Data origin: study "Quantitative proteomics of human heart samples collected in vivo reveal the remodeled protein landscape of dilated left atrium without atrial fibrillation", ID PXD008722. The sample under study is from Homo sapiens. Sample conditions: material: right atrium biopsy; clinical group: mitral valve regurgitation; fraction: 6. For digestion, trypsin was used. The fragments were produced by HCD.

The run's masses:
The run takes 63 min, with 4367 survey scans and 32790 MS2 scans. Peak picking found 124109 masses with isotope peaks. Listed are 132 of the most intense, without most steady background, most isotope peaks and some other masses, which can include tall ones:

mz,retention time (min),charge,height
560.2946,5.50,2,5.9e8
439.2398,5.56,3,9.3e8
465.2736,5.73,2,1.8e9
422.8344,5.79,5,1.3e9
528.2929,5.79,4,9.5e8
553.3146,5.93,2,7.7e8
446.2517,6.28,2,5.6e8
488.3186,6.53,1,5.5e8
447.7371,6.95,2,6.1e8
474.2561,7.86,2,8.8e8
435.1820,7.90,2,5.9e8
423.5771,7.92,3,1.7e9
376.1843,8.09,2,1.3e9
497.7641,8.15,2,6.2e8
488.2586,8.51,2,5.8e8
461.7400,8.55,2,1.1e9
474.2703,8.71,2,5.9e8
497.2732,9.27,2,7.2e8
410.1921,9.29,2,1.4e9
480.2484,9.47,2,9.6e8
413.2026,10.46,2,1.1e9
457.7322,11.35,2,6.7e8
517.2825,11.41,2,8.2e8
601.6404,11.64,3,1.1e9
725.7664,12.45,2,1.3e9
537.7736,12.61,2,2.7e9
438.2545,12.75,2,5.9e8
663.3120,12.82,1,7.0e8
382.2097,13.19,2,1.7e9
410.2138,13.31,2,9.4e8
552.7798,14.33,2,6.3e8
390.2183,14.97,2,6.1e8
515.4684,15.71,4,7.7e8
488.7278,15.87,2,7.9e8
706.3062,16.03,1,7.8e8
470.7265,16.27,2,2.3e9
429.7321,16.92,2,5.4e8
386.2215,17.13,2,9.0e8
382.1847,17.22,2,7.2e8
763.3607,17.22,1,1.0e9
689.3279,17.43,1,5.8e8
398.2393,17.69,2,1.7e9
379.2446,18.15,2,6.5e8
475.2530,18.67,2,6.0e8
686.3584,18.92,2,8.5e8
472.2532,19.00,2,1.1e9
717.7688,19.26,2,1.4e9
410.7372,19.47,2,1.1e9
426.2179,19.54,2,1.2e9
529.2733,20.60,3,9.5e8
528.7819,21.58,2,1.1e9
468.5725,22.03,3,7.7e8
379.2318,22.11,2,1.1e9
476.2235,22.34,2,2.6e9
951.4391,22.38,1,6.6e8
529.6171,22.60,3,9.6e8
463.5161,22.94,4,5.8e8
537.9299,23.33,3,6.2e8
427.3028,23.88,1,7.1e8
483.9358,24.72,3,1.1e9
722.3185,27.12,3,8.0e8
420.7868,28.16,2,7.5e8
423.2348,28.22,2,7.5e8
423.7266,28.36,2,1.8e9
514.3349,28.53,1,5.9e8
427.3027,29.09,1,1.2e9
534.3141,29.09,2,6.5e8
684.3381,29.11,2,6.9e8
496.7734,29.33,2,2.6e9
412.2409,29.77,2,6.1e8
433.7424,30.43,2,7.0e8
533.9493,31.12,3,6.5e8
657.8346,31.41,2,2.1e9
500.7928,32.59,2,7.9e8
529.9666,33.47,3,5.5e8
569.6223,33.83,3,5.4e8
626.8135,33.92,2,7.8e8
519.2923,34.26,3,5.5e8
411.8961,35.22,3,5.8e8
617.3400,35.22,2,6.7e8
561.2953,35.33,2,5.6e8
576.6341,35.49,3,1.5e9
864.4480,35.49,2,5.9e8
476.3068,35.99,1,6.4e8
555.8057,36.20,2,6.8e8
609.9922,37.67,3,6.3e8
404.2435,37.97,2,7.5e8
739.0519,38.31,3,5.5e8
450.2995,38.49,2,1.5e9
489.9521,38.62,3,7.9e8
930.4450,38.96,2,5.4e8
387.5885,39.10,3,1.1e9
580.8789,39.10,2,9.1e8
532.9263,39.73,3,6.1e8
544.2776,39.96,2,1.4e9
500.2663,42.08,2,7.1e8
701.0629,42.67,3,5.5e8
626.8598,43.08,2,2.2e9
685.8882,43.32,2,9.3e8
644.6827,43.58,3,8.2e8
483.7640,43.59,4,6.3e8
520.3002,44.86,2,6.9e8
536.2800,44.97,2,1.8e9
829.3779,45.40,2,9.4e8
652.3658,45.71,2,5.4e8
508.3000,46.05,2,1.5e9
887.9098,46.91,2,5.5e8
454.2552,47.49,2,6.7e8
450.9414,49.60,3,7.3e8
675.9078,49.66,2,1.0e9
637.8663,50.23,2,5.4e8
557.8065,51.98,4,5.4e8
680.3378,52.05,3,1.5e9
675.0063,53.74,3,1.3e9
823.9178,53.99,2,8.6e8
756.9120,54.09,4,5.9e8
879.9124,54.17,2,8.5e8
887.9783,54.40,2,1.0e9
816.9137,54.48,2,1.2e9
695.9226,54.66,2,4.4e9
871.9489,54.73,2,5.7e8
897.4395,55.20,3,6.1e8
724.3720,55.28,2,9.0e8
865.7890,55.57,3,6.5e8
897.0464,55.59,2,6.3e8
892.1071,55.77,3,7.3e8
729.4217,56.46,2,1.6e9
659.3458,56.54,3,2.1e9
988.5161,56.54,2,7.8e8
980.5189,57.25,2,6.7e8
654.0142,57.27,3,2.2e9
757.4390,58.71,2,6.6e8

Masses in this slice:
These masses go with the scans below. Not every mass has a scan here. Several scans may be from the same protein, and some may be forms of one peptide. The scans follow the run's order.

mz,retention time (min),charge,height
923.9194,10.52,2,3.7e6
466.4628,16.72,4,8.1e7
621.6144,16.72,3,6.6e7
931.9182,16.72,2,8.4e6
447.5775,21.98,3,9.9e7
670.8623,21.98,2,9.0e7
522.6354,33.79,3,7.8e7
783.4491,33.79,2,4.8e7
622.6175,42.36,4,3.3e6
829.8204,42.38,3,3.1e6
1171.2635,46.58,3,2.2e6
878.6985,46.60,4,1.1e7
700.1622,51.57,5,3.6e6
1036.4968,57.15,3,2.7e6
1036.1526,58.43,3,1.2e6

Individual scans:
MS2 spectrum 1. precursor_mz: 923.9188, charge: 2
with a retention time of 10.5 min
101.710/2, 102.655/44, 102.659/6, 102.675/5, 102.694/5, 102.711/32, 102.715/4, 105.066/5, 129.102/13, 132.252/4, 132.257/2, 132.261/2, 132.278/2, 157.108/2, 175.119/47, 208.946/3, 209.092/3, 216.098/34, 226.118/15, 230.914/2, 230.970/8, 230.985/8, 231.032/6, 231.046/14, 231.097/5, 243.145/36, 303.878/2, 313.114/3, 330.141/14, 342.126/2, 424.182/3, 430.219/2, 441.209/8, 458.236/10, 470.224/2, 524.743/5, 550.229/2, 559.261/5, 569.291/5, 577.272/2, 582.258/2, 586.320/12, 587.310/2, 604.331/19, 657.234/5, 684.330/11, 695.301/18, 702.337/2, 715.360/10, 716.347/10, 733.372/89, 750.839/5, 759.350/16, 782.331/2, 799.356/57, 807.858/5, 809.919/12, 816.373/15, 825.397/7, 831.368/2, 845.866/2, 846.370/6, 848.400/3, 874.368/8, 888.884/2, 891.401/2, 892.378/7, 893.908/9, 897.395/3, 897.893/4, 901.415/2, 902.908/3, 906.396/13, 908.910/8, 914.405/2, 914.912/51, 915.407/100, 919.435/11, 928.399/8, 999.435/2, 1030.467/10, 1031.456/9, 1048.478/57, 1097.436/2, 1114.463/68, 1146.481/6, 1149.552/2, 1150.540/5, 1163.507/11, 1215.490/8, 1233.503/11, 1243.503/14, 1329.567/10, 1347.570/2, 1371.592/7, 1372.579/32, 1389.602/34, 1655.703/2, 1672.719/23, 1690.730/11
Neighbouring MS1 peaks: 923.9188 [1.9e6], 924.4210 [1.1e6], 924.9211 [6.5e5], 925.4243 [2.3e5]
Peak assignments: y1+ at 175.119, y4+ at 604.331, y5+ at 733.372, y6+ at 848.400, y7+ at 919.435, y8+ at 1048.478, y8++ at 524.743, y9+ at 1163.507, y9++ at 582.258, y11+ at 1389.602, y11++ at 695.301, y12++ at 759.350, y13++ at 816.373, b2+ at 216.098, b3+ at 330.141, b4+ at 458.236, b6+ at 684.330, b7+ at 799.356, b8+ at 928.399, b9+ at 999.435, b10+ at 1114.463, b11+ at 1243.503, b14+ at 1672.719, y1-H2O+ at 157.108, y4-H2O+ at 586.320, y4-NH3+ at 587.310, y5-H2O+ at 715.360, y5-NH3+ at 716.347, y6-NH3+ at 831.368, y8-H2O+ at 1030.467, y8-NH3+ at 1031.456, y9-NH3+ at 1146.481, y11-H2O+ at 1371.592, y11-NH3+ at 1372.579, y12-NH3++ at 750.839, y13-NH3++ at 807.858, b3-NH3+ at 313.114, b4-NH3+ at 441.209, b7-NH3+ at 782.331, b10-NH3+ at 1097.436, b14-NH3+ at 1655.703, precursor-H2O++ at 914.912, precursor-NH3++ at 915.407, int NK at 243.145, int W[Oxidation]AR at 430.219, int KPED at 470.224, int EW[Oxidation]AR at 559.261, int PEDEAD at 657.234
Candidate sequences:
* SQNKPEDEADEW[Oxidation]ARR 0.70
* another sequence or form 0.30

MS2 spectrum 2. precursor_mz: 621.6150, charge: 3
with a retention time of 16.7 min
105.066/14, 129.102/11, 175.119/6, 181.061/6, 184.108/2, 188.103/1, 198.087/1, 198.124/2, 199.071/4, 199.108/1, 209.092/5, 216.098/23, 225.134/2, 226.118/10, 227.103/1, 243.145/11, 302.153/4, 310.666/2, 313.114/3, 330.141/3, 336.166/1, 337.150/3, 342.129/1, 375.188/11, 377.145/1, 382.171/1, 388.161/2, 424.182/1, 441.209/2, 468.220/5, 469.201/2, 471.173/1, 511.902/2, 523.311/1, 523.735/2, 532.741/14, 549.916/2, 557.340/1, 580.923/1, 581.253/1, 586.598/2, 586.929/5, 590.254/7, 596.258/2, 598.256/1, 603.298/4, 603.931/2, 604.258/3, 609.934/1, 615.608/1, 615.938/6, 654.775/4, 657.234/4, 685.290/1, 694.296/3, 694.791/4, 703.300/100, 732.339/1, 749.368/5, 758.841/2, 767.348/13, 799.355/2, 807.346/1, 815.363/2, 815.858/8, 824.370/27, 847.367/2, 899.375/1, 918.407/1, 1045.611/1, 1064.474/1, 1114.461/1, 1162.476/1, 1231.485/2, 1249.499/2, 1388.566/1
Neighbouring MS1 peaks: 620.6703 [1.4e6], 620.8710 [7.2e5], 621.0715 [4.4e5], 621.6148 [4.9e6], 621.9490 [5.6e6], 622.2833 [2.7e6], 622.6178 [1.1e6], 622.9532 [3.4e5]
Peak assignments: y1+ at 175.119, y4++ at 310.666, y5+ at 749.368, y5++ at 375.188, y7++ at 468.220, y8+ at 1064.474, y8++ at 532.741, y9++ at 590.254, y10++ at 654.775, y11++ at 703.300, y12++ at 767.348, y12+++ at 511.902, y13++ at 824.370, y13+++ at 549.916, b2+ at 216.098, b3+ at 330.141, b7+ at 799.355, b10+ at 1114.461, y4-NH3+ at 603.298, y4-NH3++ at 302.153, y5-NH3+ at 732.339, y6-NH3+ at 847.367, y7-NH3+ at 918.407, y8-H2O++ at 523.735, y9-NH3+ at 1162.476, y9-H2O++ at 581.253, y11-NH3+ at 1388.566, y11-H2O++ at 694.296, y11-NH3++ at 694.791, y12-NH3++ at 758.841, y13-H2O++ at 815.363, y13-NH3++ at 815.858, b2-H2O+ at 198.087, b2-NH3+ at 199.071, b3-NH3+ at 313.114, b4-NH3+ at 441.209, a2+ at 188.103, precursor-H2O+++ at 615.608, precursor-NH3+++ at 615.938, int PE-CO at 199.108, int PE-H2O at 209.092, int PE at 227.103, int NK at 243.145, int PED at 342.129, int PEDE at 471.173, int PEDEAD at 657.234
Candidate sequences:
* SQNKPEDEADEW[Dioxidation]ARR 0.85
* another sequence or form 0.15

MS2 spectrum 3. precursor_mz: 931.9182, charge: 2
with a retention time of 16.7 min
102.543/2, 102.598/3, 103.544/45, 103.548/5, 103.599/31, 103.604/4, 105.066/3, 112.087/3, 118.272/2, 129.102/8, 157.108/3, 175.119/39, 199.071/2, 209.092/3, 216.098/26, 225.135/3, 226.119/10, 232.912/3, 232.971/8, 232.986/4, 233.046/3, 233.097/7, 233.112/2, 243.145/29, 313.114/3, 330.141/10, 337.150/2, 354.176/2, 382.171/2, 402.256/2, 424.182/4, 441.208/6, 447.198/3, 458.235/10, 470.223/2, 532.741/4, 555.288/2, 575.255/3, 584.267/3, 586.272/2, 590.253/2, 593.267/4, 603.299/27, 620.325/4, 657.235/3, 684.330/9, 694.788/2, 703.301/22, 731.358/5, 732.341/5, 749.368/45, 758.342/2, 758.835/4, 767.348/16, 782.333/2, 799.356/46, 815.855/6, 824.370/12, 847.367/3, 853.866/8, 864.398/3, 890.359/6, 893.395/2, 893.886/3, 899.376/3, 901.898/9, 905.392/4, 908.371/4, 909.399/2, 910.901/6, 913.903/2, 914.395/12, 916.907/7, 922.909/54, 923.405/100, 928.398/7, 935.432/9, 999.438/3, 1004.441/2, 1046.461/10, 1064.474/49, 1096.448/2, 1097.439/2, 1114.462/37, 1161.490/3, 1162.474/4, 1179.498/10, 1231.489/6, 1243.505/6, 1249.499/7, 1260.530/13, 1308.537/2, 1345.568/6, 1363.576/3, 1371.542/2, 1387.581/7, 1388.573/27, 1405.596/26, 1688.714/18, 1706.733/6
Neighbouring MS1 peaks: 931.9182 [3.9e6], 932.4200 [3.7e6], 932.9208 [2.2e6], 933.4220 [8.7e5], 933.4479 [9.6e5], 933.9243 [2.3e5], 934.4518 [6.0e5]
Same neutral mass as scan 2, at another charge and at about the same time. Recurring here: scan 2's y1+, y5+, y8+, y8++, y9++, y11++, y12++ and y13++.
Peak assignments: y1+ at 175.119, y3+ at 402.256, y4+ at 620.325, y5+ at 749.368, y6+ at 864.398, y7+ at 935.432, y8+ at 1064.474, y8++ at 532.741, y9+ at 1179.498, y9++ at 590.253, y10+ at 1308.537, y11+ at 1405.596, y11++ at 703.301, y12++ at 767.348, y13++ at 824.370, b2+ at 216.098, b3+ at 330.141, b4+ at 458.235, b5+ at 555.288, b6+ at 684.330, b7+ at 799.356, b8+ at 928.398, b9+ at 999.438, b10+ at 1114.462, b11+ at 1243.505, b14+ at 1688.714, y1-H2O+ at 157.108, y4-NH3+ at 603.299, y5-H2O+ at 731.358, y5-NH3+ at 732.341, y6-NH3+ at 847.367, y8-H2O+ at 1046.461, y9-H2O+ at 1161.490, y9-NH3+ at 1162.474, y11-H2O+ at 1387.581, y11-NH3+ at 1388.573, y11-NH3++ at 694.788, y12-H2O++ at 758.342, y12-NH3++ at 758.835, y13-NH3++ at 815.855, b2-NH3+ at 199.071, b3-NH3+ at 313.114, b4-NH3+ at 441.208, b7-NH3+ at 782.333, b10-H2O+ at 1096.448, b10-NH3+ at 1097.439, precursor-H2O++ at 922.909, precursor-NH3++ at 923.405, int NK at 243.145, int KPED at 470.223, int EW[Dioxidation]AR at 575.255, int PEDEAD at 657.235, immonium R-NH3 at 112.087
Candidate sequences:
* SQNKPEDEADEW[Dioxidation]ARR 0.90

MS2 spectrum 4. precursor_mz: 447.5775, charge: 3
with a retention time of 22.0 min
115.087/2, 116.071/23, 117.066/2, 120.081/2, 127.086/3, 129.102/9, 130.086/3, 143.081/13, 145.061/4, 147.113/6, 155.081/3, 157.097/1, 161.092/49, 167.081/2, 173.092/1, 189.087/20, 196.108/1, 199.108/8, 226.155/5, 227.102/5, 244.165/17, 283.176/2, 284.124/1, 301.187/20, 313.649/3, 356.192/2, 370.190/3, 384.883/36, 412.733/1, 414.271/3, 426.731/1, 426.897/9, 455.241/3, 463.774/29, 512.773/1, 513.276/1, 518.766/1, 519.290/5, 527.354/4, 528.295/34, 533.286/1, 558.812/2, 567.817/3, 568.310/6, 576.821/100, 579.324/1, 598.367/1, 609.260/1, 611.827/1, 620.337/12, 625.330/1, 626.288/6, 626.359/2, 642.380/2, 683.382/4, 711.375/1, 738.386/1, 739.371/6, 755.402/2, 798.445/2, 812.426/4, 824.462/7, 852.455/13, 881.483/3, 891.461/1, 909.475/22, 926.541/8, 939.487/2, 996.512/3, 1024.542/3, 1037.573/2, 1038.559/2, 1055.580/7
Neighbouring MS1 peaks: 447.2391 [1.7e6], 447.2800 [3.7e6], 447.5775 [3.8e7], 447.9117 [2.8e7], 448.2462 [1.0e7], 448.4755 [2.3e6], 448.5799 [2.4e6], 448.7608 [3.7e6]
Peak assignments: y1+ at 147.113, y2+ at 244.165, y3+ at 301.187, y4+ at 414.271, y5+ at 527.354, y6+ at 642.380, y9+ at 926.541, y9++ at 463.774, y10+ at 1055.580, y10++ at 528.295, y11++ at 576.821, y11+++ at 384.883, y12++ at 620.337, b2+ at 189.087, y1-H2O+ at 129.102, y1-NH3+ at 130.086, y2-H2O+ at 226.155, y3-H2O+ at 283.176, y10-H2O+ at 1037.573, y10-NH3+ at 1038.559, y10-H2O++ at 519.290, y11-H2O++ at 567.817, y11-NH3++ at 568.310, y12-NH3++ at 611.827, a2+ at 161.092, int GP-CO at 127.086, int GP at 155.081, int PE-CO at 199.108, int PE at 227.102, int PEG at 284.124, int PEGARD at 626.288
Candidate sequences:
* TSPEGARDLLGPK 0.99

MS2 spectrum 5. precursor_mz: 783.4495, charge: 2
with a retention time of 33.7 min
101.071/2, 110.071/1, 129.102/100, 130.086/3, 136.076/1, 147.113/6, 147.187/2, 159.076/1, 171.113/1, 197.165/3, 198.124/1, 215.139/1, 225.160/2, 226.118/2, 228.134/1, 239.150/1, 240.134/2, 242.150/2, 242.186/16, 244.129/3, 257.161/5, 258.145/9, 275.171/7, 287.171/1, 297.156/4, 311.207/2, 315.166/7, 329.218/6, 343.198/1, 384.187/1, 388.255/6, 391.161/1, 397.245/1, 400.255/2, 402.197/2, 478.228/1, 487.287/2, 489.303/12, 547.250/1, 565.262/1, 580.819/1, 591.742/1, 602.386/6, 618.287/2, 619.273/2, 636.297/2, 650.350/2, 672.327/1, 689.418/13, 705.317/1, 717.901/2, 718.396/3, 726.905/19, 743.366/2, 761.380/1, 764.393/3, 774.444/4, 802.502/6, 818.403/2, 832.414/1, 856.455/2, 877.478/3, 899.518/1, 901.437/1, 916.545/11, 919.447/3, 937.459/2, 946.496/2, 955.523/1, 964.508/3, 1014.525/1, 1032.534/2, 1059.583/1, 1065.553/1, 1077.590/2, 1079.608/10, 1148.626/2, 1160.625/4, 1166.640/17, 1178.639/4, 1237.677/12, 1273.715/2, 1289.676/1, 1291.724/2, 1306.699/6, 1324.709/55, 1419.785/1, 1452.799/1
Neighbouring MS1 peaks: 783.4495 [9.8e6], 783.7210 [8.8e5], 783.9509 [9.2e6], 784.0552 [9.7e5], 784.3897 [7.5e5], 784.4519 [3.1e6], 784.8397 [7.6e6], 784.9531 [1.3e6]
Peak assignments: y1+ at 147.113, y2+ at 275.171, y3+ at 388.255, y4+ at 489.303, y5+ at 602.386, y6+ at 689.418, y7+ at 802.502, y8+ at 916.545, y9+ at 1079.608, y10+ at 1166.640, y11+ at 1237.677, y12+ at 1324.709, y13+ at 1452.799, y13++ at 726.905, b2+ at 242.186, b3+ at 329.218, b4+ at 400.255, b5+ at 487.287, b6+ at 650.350, b7+ at 764.393, b8+ at 877.478, b9+ at 964.508, b10+ at 1077.590, b11+ at 1178.639, b12+ at 1291.724, b13+ at 1419.785, y1-H2O+ at 129.102, y1-NH3+ at 130.086, y2-H2O+ at 257.161, y2-NH3+ at 258.145, y8-NH3+ at 899.518, y10-H2O+ at 1148.626, y12-H2O+ at 1306.699, y13-H2O++ at 717.901, y13-NH3++ at 718.396, b2-NH3+ at 225.160, b3-H2O+ at 311.207, b9-H2O+ at 946.496, b10-H2O+ at 1059.583, b11-H2O+ at 1160.625, b11-H2O++ at 580.819, b12-H2O+ at 1273.715, precursor-H2O++ at 774.444, int SA at 159.076, int LT at 215.139, int NL at 228.134, int LQ at 242.150, int KSA at 287.171, int NLS-H2O at 297.156, int NLS at 315.166, int TLQ at 343.198, int SYNL at 478.228, immonium Q at 101.071, immonium Y at 136.076
Candidate sequences:
* IKSASYNLSLTLQK 0.99

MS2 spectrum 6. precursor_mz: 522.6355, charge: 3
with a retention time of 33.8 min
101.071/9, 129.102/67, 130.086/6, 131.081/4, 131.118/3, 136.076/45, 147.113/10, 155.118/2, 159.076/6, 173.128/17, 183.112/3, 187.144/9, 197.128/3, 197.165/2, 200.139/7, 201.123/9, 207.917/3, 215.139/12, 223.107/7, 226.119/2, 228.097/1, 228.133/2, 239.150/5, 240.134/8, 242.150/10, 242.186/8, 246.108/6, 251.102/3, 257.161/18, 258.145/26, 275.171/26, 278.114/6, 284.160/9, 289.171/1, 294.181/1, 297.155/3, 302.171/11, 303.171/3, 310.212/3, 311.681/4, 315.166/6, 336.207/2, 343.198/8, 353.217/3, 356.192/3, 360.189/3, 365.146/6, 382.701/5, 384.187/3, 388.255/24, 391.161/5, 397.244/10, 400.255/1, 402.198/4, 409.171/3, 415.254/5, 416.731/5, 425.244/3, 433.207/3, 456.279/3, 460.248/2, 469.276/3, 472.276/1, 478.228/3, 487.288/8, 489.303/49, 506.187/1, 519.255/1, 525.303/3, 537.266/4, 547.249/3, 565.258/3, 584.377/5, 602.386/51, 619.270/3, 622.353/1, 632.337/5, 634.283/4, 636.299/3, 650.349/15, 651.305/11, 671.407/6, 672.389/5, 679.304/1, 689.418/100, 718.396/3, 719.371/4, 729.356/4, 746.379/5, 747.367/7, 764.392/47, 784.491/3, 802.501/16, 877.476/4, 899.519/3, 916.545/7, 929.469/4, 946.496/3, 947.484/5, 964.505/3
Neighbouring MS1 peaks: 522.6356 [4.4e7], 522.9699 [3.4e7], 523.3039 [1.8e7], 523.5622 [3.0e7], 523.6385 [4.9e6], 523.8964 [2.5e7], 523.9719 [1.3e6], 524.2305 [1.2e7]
The same neutral mass as scan 5, in a different charge state and at about the same time. The peaks in common include scan 5's y1+, y2+, y3+, y4+, y5+, y6+, y7+ and y8+.
Peak assignments: y1+ at 147.113, y2+ at 275.171, y3+ at 388.255, y4+ at 489.303, y5+ at 602.386, y6+ at 689.418, y7+ at 802.501, y8+ at 916.545, b2+ at 242.186, b4+ at 400.255, b5+ at 487.288, b6+ at 650.349, b7+ at 764.392, b7++ at 382.701, b8+ at 877.476, b9+ at 964.505, y1-H2O+ at 129.102, y1-NH3+ at 130.086, y2-H2O+ at 257.161, y2-NH3+ at 258.145, y4-NH3+ at 472.276, y5-H2O+ at 584.377, y6-H2O+ at 671.407, y6-NH3+ at 672.389, y6-H2O++ at 336.207, y7-H2O+ at 784.491, y8-NH3+ at 899.519, y13-NH3++ at 718.396, b5-H2O+ at 469.276, b6-H2O+ at 632.337, b7-H2O+ at 746.379, b7-NH3+ at 747.367, b9-H2O+ at 946.496, b9-NH3+ at 947.484, a6+ at 622.353, int SA-CO at 131.081, int SA at 159.076, int LS-CO at 173.128, int LS-H2O at 183.112, int LT-CO at 187.144, int LT-H2O at 197.128, int NL-CO at 200.139, int LS at 201.123, int LT at 215.139, int SY-CO at 223.107, int SAS-H2O at 228.097, int NL at 228.133, int LQ at 242.150, int SAS at 246.108, int SY at 251.102, int YN at 278.114, int SLT-H2O at 284.160, int NLS-H2O at 297.155, int SLT at 302.171, int NLS at 315.166, int TLQ at 343.198, int SYN at 365.146, int SASY at 409.171, int LSLT at 415.254, int LTLQ at 456.279, int SYNL at 478.228, immonium Q at 101.071, immonium Y at 136.076
Candidate sequences:
* IKSASYNLSLTLQK 0.99

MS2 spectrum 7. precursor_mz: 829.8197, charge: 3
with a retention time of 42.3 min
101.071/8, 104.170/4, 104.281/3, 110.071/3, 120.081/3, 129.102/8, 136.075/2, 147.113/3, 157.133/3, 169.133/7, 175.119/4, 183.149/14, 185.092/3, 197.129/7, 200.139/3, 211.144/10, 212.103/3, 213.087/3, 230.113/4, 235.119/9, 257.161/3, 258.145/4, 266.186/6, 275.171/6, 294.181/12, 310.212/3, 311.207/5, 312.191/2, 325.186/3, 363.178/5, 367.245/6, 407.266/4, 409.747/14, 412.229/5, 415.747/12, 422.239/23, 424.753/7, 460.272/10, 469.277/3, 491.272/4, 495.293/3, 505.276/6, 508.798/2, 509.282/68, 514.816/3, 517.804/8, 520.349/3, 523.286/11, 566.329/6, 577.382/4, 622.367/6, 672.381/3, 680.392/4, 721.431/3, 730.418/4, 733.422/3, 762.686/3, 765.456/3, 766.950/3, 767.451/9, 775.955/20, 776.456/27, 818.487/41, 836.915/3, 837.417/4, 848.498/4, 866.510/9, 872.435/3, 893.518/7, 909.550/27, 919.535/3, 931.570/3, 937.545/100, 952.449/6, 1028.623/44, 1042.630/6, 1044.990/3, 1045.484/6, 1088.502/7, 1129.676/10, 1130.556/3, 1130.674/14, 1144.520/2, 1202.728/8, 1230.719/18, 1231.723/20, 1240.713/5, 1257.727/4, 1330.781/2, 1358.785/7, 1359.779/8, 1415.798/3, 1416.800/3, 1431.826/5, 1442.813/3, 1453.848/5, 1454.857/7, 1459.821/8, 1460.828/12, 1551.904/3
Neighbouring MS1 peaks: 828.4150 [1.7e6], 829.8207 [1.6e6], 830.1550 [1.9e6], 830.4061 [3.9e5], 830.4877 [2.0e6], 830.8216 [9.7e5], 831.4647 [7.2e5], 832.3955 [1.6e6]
Peak assignments: y1+ at 147.113, y2+ at 275.171, y3+ at 412.229, y4+ at 509.282, y5+ at 622.367, y6+ at 721.431, y7+ at 818.487, y7++ at 409.747, y8+ at 931.570, y9+ at 1028.623, y9++ at 514.816, y10+ at 1129.676, y11+ at 1257.727, y13+ at 1453.848, y14++ at 775.955, b3+ at 367.245, b5+ at 577.382, b7+ at 765.456, b8+ at 866.510, b9+ at 937.545, b9++ at 469.277, b10++ at 517.804, b11++ at 566.329, b12+ at 1230.719, b13+ at 1358.785, b14+ at 1459.821, b14++ at 730.418, y1-H2O+ at 129.102, y2-H2O+ at 257.161, y2-NH3+ at 258.145, y4-H2O+ at 491.272, y11-NH3+ at 1240.713, y14-H2O++ at 766.950, b3-H2O++ at 175.119, b8-H2O+ at 848.498, b8-H2O++ at 424.753, b9-H2O+ at 919.535, b9-H2O++ at 460.272, b10-H2O++ at 508.798, a9+ at 909.550, a12+ at 1202.728, a13+ at 1330.781, a14+ at 1431.826, int PV-CO at 169.133, int PI-CO at 183.149, int PV at 197.129, int PI at 211.144, int QT-H2O at 212.103, int QT at 230.113, int PH at 235.119, int PPV at 294.181, int LPV at 310.212, int TPL at 312.191, int PVQ at 325.186, int PHQ at 363.178, int PLPV at 407.266, int PPVQ at 422.239, int PLPVI at 520.349, int PPVQT at 523.286, int PVIPHQ at 672.381, immonium Q at 101.071, immonium H at 110.071, y14++ M+1 at 776.456, y10+ M+1 at 1130.674, b12+ M+1 at 1231.723, b13+ M+1 at 1359.779, y13+ M+1 at 1454.857, b14+ M+1 at 1460.828
Candidate sequences:
* RPIPISTTAPPVQTPLPVIPHQK 0.99

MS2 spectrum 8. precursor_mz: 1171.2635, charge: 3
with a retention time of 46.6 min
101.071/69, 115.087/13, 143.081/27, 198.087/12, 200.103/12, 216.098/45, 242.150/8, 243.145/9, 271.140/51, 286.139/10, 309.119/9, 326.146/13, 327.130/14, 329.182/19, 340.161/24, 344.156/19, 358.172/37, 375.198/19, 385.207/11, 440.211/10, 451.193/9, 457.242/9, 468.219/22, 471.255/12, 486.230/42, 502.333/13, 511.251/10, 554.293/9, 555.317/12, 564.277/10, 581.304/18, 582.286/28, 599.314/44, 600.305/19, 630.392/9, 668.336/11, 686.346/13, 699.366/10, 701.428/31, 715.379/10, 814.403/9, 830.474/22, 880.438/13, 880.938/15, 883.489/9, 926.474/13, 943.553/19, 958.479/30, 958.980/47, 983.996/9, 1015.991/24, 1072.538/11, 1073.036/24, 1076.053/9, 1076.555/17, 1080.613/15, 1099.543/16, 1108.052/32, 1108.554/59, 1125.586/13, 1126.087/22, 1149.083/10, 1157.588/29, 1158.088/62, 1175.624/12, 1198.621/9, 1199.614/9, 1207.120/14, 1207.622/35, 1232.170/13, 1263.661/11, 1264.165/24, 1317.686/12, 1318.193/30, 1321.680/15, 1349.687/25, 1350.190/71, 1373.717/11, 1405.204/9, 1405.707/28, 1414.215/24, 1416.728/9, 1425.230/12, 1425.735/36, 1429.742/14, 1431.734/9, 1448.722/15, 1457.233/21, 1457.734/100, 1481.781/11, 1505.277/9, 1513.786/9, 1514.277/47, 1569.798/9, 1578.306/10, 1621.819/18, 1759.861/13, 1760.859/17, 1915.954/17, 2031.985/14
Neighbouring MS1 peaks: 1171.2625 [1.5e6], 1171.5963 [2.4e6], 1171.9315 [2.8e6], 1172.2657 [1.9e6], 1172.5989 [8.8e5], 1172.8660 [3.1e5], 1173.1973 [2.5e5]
Peak assignments: y4+ at 502.333, y5+ at 630.392, y6+ at 701.428, y7+ at 830.474, y8+ at 943.553, y9+ at 1080.613, y12+ at 1429.742, y12++ at 715.379, y15+ at 1759.861, y15++ at 880.438, y17+ at 1915.954, y17++ at 958.479, y18++ at 1015.991, y19++ at 1072.538, y20++ at 1108.052, y21++ at 1157.588, y22++ at 1207.120, y23++ at 1263.661, y25++ at 1349.687, y27++ at 1457.233, y28++ at 1513.786, b2+ at 143.081, b3+ at 271.140, b4+ at 358.172, b5+ at 486.230, b6+ at 599.314, b7+ at 686.346, b8+ at 814.403, b11+ at 1099.543, b15+ at 1481.781, y17-CH4SO++ at 926.474, y18-CH4SO++ at 983.996, y20-CH4SO++ at 1076.053, y21-CH4SO++ at 1125.586, y21-NH3++ at 1149.083, y25-CH4SO++ at 1317.686, y26-NH3++ at 1405.204, y27-CH4SO++ at 1425.230, y27-NH3++ at 1448.722, b4-H2O+ at 340.161, b5-H2O+ at 468.219, b6-H2O+ at 581.304, b6-NH3+ at 582.286, b7-H2O+ at 668.336, a2+ at 115.087, a3+ at 243.145, int GDL at 286.139, int QSQ-H2O at 326.146, int SQL at 329.182, int QSQ at 344.156, int GDLV at 385.207, int QSQL at 457.242, immonium Q at 101.071, y15++ M+1 at 880.938, y17++ M+1 at 958.980, y19++ M+1 at 1073.036, y20-CH4SO++ M+1 at 1076.555, y20++ M+1 at 1108.554, y21-CH4SO++ M+1 at 1126.087, y21++ M+1 at 1158.088, y22++ M+1 at 1207.622, y23++ M+1 at 1264.165, y25-CH4SO++ M+1 at 1318.193, y25++ M+1 at 1350.190, y26-NH3++ M+1 at 1405.707, y27-CH4SO++ M+1 at 1425.735, y15+ M+1 at 1760.859
Candidate sequences:
* AAQSQLSQGDLVVAIDGVNTDTM[Oxidation]THLEAQNKIK 0.99

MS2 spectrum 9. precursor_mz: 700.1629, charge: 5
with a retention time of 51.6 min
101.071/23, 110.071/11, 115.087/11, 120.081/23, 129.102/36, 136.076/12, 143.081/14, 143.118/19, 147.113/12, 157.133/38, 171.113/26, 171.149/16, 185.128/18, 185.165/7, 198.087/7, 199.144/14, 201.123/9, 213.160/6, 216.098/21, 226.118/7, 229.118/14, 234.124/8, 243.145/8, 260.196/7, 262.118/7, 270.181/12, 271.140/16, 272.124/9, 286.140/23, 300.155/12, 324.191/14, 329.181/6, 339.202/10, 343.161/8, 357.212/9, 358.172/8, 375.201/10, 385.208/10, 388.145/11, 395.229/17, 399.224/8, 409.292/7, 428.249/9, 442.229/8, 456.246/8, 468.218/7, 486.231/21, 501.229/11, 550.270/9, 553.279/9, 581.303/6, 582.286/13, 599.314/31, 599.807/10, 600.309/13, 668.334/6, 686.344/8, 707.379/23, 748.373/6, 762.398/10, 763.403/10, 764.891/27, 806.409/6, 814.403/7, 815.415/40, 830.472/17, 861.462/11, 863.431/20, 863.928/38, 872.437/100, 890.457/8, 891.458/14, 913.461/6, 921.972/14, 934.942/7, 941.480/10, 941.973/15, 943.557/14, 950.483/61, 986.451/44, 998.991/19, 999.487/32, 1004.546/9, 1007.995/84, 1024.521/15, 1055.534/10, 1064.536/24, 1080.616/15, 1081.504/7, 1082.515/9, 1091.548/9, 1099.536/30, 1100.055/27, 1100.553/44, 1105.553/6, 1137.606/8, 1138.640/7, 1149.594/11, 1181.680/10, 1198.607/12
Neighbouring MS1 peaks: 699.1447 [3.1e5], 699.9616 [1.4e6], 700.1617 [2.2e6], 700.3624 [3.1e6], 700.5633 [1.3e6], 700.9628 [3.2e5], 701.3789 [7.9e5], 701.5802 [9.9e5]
Peak assignments: y1+ at 147.113, y2+ at 260.196, y7+ at 830.472, y8+ at 943.557, y9+ at 1080.616, y12++ at 707.379, y13++ at 764.891, y14++ at 815.415, y15++ at 872.437, y16++ at 921.972, y17++ at 950.483, y18++ at 1007.995, y19++ at 1064.536, y20++ at 1100.055, y21++ at 1149.594, b2+ at 143.081, b3+ at 271.140, b4+ at 358.172, b5+ at 486.231, b6+ at 599.314, b7+ at 686.344, b8+ at 814.403, b10+ at 986.451, b11+ at 1099.536, b12+ at 1198.607, y1-H2O+ at 129.102, y14-H2O++ at 806.409, y15-H2O++ at 863.431, y15-NH3++ at 863.928, y16-NH3++ at 913.461, y17-H2O++ at 941.480, y17-NH3++ at 941.973, y18-H2O++ at 998.991, y18-NH3++ at 999.487, y19-H2O++ at 1055.534, y20-NH3++ at 1091.548, b5-H2O+ at 468.218, b6-H2O+ at 581.303, b6-NH3+ at 582.286, b7-H2O+ at 668.334, b11-NH3+ at 1082.515, a2+ at 115.087, a3+ at 243.145, int VA-CO at 143.118, int AI-CO at 157.133, int VA at 171.113, int VV-CO at 171.149, int AI at 185.128, int LV-CO at 185.165, int QS-H2O at 198.087, int VV at 199.144, int LS at 201.123, int LV at 213.160, int QS at 216.098, int DL at 229.118, int VVA at 270.181, int DGV at 272.124, int GDL at 286.140, int AID at 300.155, int SQL at 329.181, int GDLV at 385.208, int SQGD at 388.145, int VAID at 399.224, int LEAQ at 442.229, immonium Q at 101.071, immonium H at 110.071, y20++ M+1 at 1100.553
Candidate sequences:
* AAQSQLSQGDLVVAIDGVNTDTMTHLEAQNKIK selected as M+1 0.99

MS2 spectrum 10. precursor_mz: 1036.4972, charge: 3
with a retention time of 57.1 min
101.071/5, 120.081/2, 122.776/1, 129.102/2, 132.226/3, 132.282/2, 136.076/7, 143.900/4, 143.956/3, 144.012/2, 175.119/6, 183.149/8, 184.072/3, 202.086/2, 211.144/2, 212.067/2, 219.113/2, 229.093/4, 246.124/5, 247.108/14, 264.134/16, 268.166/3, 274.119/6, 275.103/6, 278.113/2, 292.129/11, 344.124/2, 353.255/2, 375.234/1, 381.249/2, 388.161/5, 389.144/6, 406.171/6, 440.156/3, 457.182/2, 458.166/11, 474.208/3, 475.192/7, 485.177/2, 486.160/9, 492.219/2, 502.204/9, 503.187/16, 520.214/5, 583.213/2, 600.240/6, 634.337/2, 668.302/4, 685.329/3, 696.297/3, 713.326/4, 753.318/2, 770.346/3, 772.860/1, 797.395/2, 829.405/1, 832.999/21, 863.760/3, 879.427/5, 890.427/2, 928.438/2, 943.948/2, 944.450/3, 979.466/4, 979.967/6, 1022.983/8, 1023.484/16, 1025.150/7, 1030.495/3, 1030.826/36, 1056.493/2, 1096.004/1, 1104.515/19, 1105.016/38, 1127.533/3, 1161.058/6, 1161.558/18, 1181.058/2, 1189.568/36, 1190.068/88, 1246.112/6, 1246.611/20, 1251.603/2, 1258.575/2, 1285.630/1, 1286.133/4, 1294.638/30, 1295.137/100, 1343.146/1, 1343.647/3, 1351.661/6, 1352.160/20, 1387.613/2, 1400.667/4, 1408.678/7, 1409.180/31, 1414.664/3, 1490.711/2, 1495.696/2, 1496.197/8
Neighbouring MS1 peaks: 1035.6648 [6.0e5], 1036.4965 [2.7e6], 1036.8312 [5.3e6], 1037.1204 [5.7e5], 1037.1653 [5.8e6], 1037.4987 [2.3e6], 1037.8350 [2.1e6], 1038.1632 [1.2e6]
Peak assignments: y1+ at 175.119, y3+ at 375.234, y5+ at 634.337, y6+ at 797.395, y7+ at 928.438, y8+ at 1056.493, y9+ at 1127.533, y10+ at 1258.575, y11+ at 1387.613, y14++ at 879.427, y15++ at 943.948, y16++ at 979.466, y17++ at 1022.983, y18++ at 1104.515, y19++ at 1161.058, y20++ at 1189.568, y21++ at 1246.112, y22++ at 1294.638, y23++ at 1351.661, y24++ at 1408.678, b2+ at 292.129, b3+ at 406.171, b4+ at 520.214, y18-NH3++ at 1096.004, y20-NH3++ at 1181.058, y22-H2O++ at 1285.630, y22-NH3++ at 1286.133, y23-NH3++ at 1343.146, b2-H2O+ at 274.119, b2-NH3+ at 275.103, b3-H2O+ at 388.161, b3-NH3+ at 389.144, b4-H2O+ at 502.204, b4-NH3+ at 503.187, b5-NH3+ at 600.240, b6-NH3+ at 713.326, b7-NH3+ at 770.346, a1+ at 101.071, a2+ at 264.134, a4+ at 492.219, precursor-H2O+++ at 1030.495, precursor-NH3+++ at 1030.826, int PIG at 268.166, int PIGL at 381.249, immonium Y at 136.076, y15++ M+1 at 944.450, y16++ M+1 at 979.967, y17++ M+1 at 1023.484, y18++ M+1 at 1105.016, y20++ M+1 at 1190.068, y23-NH3++ M+1 at 1343.647
Candidate sequences:
* QYNNPIGLYSAETLREMAQMYQMSLR 0.99

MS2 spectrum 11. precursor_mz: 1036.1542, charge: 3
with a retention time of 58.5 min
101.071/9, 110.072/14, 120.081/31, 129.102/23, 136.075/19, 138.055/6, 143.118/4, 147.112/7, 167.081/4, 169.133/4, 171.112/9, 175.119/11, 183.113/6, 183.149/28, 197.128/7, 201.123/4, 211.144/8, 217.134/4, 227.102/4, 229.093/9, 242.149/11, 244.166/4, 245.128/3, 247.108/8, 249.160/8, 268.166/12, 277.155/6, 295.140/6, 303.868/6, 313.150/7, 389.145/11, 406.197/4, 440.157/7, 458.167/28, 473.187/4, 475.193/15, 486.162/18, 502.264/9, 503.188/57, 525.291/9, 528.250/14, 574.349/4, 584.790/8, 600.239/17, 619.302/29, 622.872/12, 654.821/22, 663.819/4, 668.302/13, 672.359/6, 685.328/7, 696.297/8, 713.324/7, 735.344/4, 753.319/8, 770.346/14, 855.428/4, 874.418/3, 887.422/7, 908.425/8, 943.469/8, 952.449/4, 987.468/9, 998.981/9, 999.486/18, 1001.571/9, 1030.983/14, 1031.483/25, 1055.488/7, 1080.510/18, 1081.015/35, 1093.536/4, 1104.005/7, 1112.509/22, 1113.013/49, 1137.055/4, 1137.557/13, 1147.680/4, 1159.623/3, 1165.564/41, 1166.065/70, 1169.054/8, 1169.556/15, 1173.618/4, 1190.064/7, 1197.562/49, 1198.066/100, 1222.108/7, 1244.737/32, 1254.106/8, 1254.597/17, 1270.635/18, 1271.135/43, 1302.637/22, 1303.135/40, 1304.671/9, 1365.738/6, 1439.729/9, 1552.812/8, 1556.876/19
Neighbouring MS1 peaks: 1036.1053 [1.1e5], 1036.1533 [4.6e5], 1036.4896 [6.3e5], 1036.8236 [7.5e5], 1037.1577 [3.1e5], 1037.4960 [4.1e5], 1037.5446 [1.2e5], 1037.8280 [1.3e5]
Peak assignments: y1+ at 175.119, y14++ at 887.422, y16++ at 987.468, y17++ at 1030.983, y18++ at 1112.509, y19++ at 1169.054, y20++ at 1197.562, y21++ at 1254.106, y22++ at 1302.637, b3+ at 389.145, b4+ at 503.188, b5+ at 600.239, b6+ at 713.324, b7+ at 770.346, y4-NH3++ at 245.128, y14-CH4SO++ at 855.428, y17-CH4SO++ at 998.981, y18-CH4SO++ at 1080.510, y18-NH3++ at 1104.005, y19-CH4SO++ at 1137.055, y20-CH4SO++ at 1165.564, y21-CH4SO++ at 1222.108, y22-CH4SO++ at 1270.635, b4-NH3+ at 486.162, b6-NH3+ at 696.297, b7-NH3+ at 753.319, b16-NH3++ at 908.425, a2+ at 247.108, a4+ at 475.193, a6+ at 685.328, int PIG at 268.166, immonium Q at 101.071, immonium Y at 136.075, y17-CH4SO++ M+1 at 999.486, y17++ M+1 at 1031.483, y18-CH4SO++ M+1 at 1081.015, y18++ M+1 at 1113.013, y20-CH4SO++ M+1 at 1166.065, y19++ M+1 at 1169.556, y20++ M+1 at 1198.066, y21++ M+1 at 1254.597, y22-CH4SO++ M+1 at 1271.135, y22++ M+1 at 1303.135
Candidate sequences:
* [Gln->pyro-Glu]-QYNNPIGLYSAETLREMAQM[Oxidation]YQMSLR 0.50
* [Gln->pyro-Glu]-QYNNPIGLYSAETLREMAQMYQM[Oxidation]SLR 0.20
* [Gln->pyro-Glu]-QYNNPIGLYSAETLREM[Oxidation]AQMYQMSLR 0.15
Too few site-determining ions to place the modification firmly.

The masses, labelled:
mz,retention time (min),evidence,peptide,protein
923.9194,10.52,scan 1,SQNKPEDEADEW[Oxidation]ARR (uncertain),"LDB3, if the peptide is right"
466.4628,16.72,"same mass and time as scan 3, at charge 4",SQNKPEDEADEW[Dioxidation]ARR,LDB3
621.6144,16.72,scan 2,SQNKPEDEADEW[Dioxidation]ARR,LDB3
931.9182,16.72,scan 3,SQNKPEDEADEW[Dioxidation]ARR,LDB3
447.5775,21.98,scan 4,TSPEGARDLLGPK,LDB3
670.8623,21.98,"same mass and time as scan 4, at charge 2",TSPEGARDLLGPK,LDB3
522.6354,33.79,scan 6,IKSASYNLSLTLQK,LDB3
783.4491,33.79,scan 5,IKSASYNLSLTLQK,LDB3
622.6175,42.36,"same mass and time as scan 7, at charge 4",RPIPISTTAPPVQTPLPVIPHQK,LDB3
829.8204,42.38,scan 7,RPIPISTTAPPVQTPLPVIPHQK,LDB3
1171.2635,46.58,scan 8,AAQSQLSQGDLVVAIDGVNTDTM[Oxidation]THLEAQNKIK,LDB3
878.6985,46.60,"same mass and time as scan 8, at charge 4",AAQSQLSQGDLVVAIDGVNTDTM[Oxidation]THLEAQNKIK,LDB3
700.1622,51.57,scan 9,AAQSQLSQGDLVVAIDGVNTDTMTHLEAQNKIK selected as M+1,LDB3
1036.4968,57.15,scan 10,QYNNPIGLYSAETLREMAQMYQMSLR,LDB3
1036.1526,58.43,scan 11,[Gln->pyro-Glu]-QYNNPIGLYSAETLREMAQM[Oxidation]YQMSLR (site uncertain),LDB3

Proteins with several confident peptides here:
- Scans 2, 3, 4, 5, 6, 7, 8, 9, 10 and 11: 6 peptides of LIM domain-binding protein 3 (LDB3, O75112). These scans cover residues 38-82, 85-107, 172-184, 194-219 and 252-266 of its 727 residues. Scan 1 may belong here too.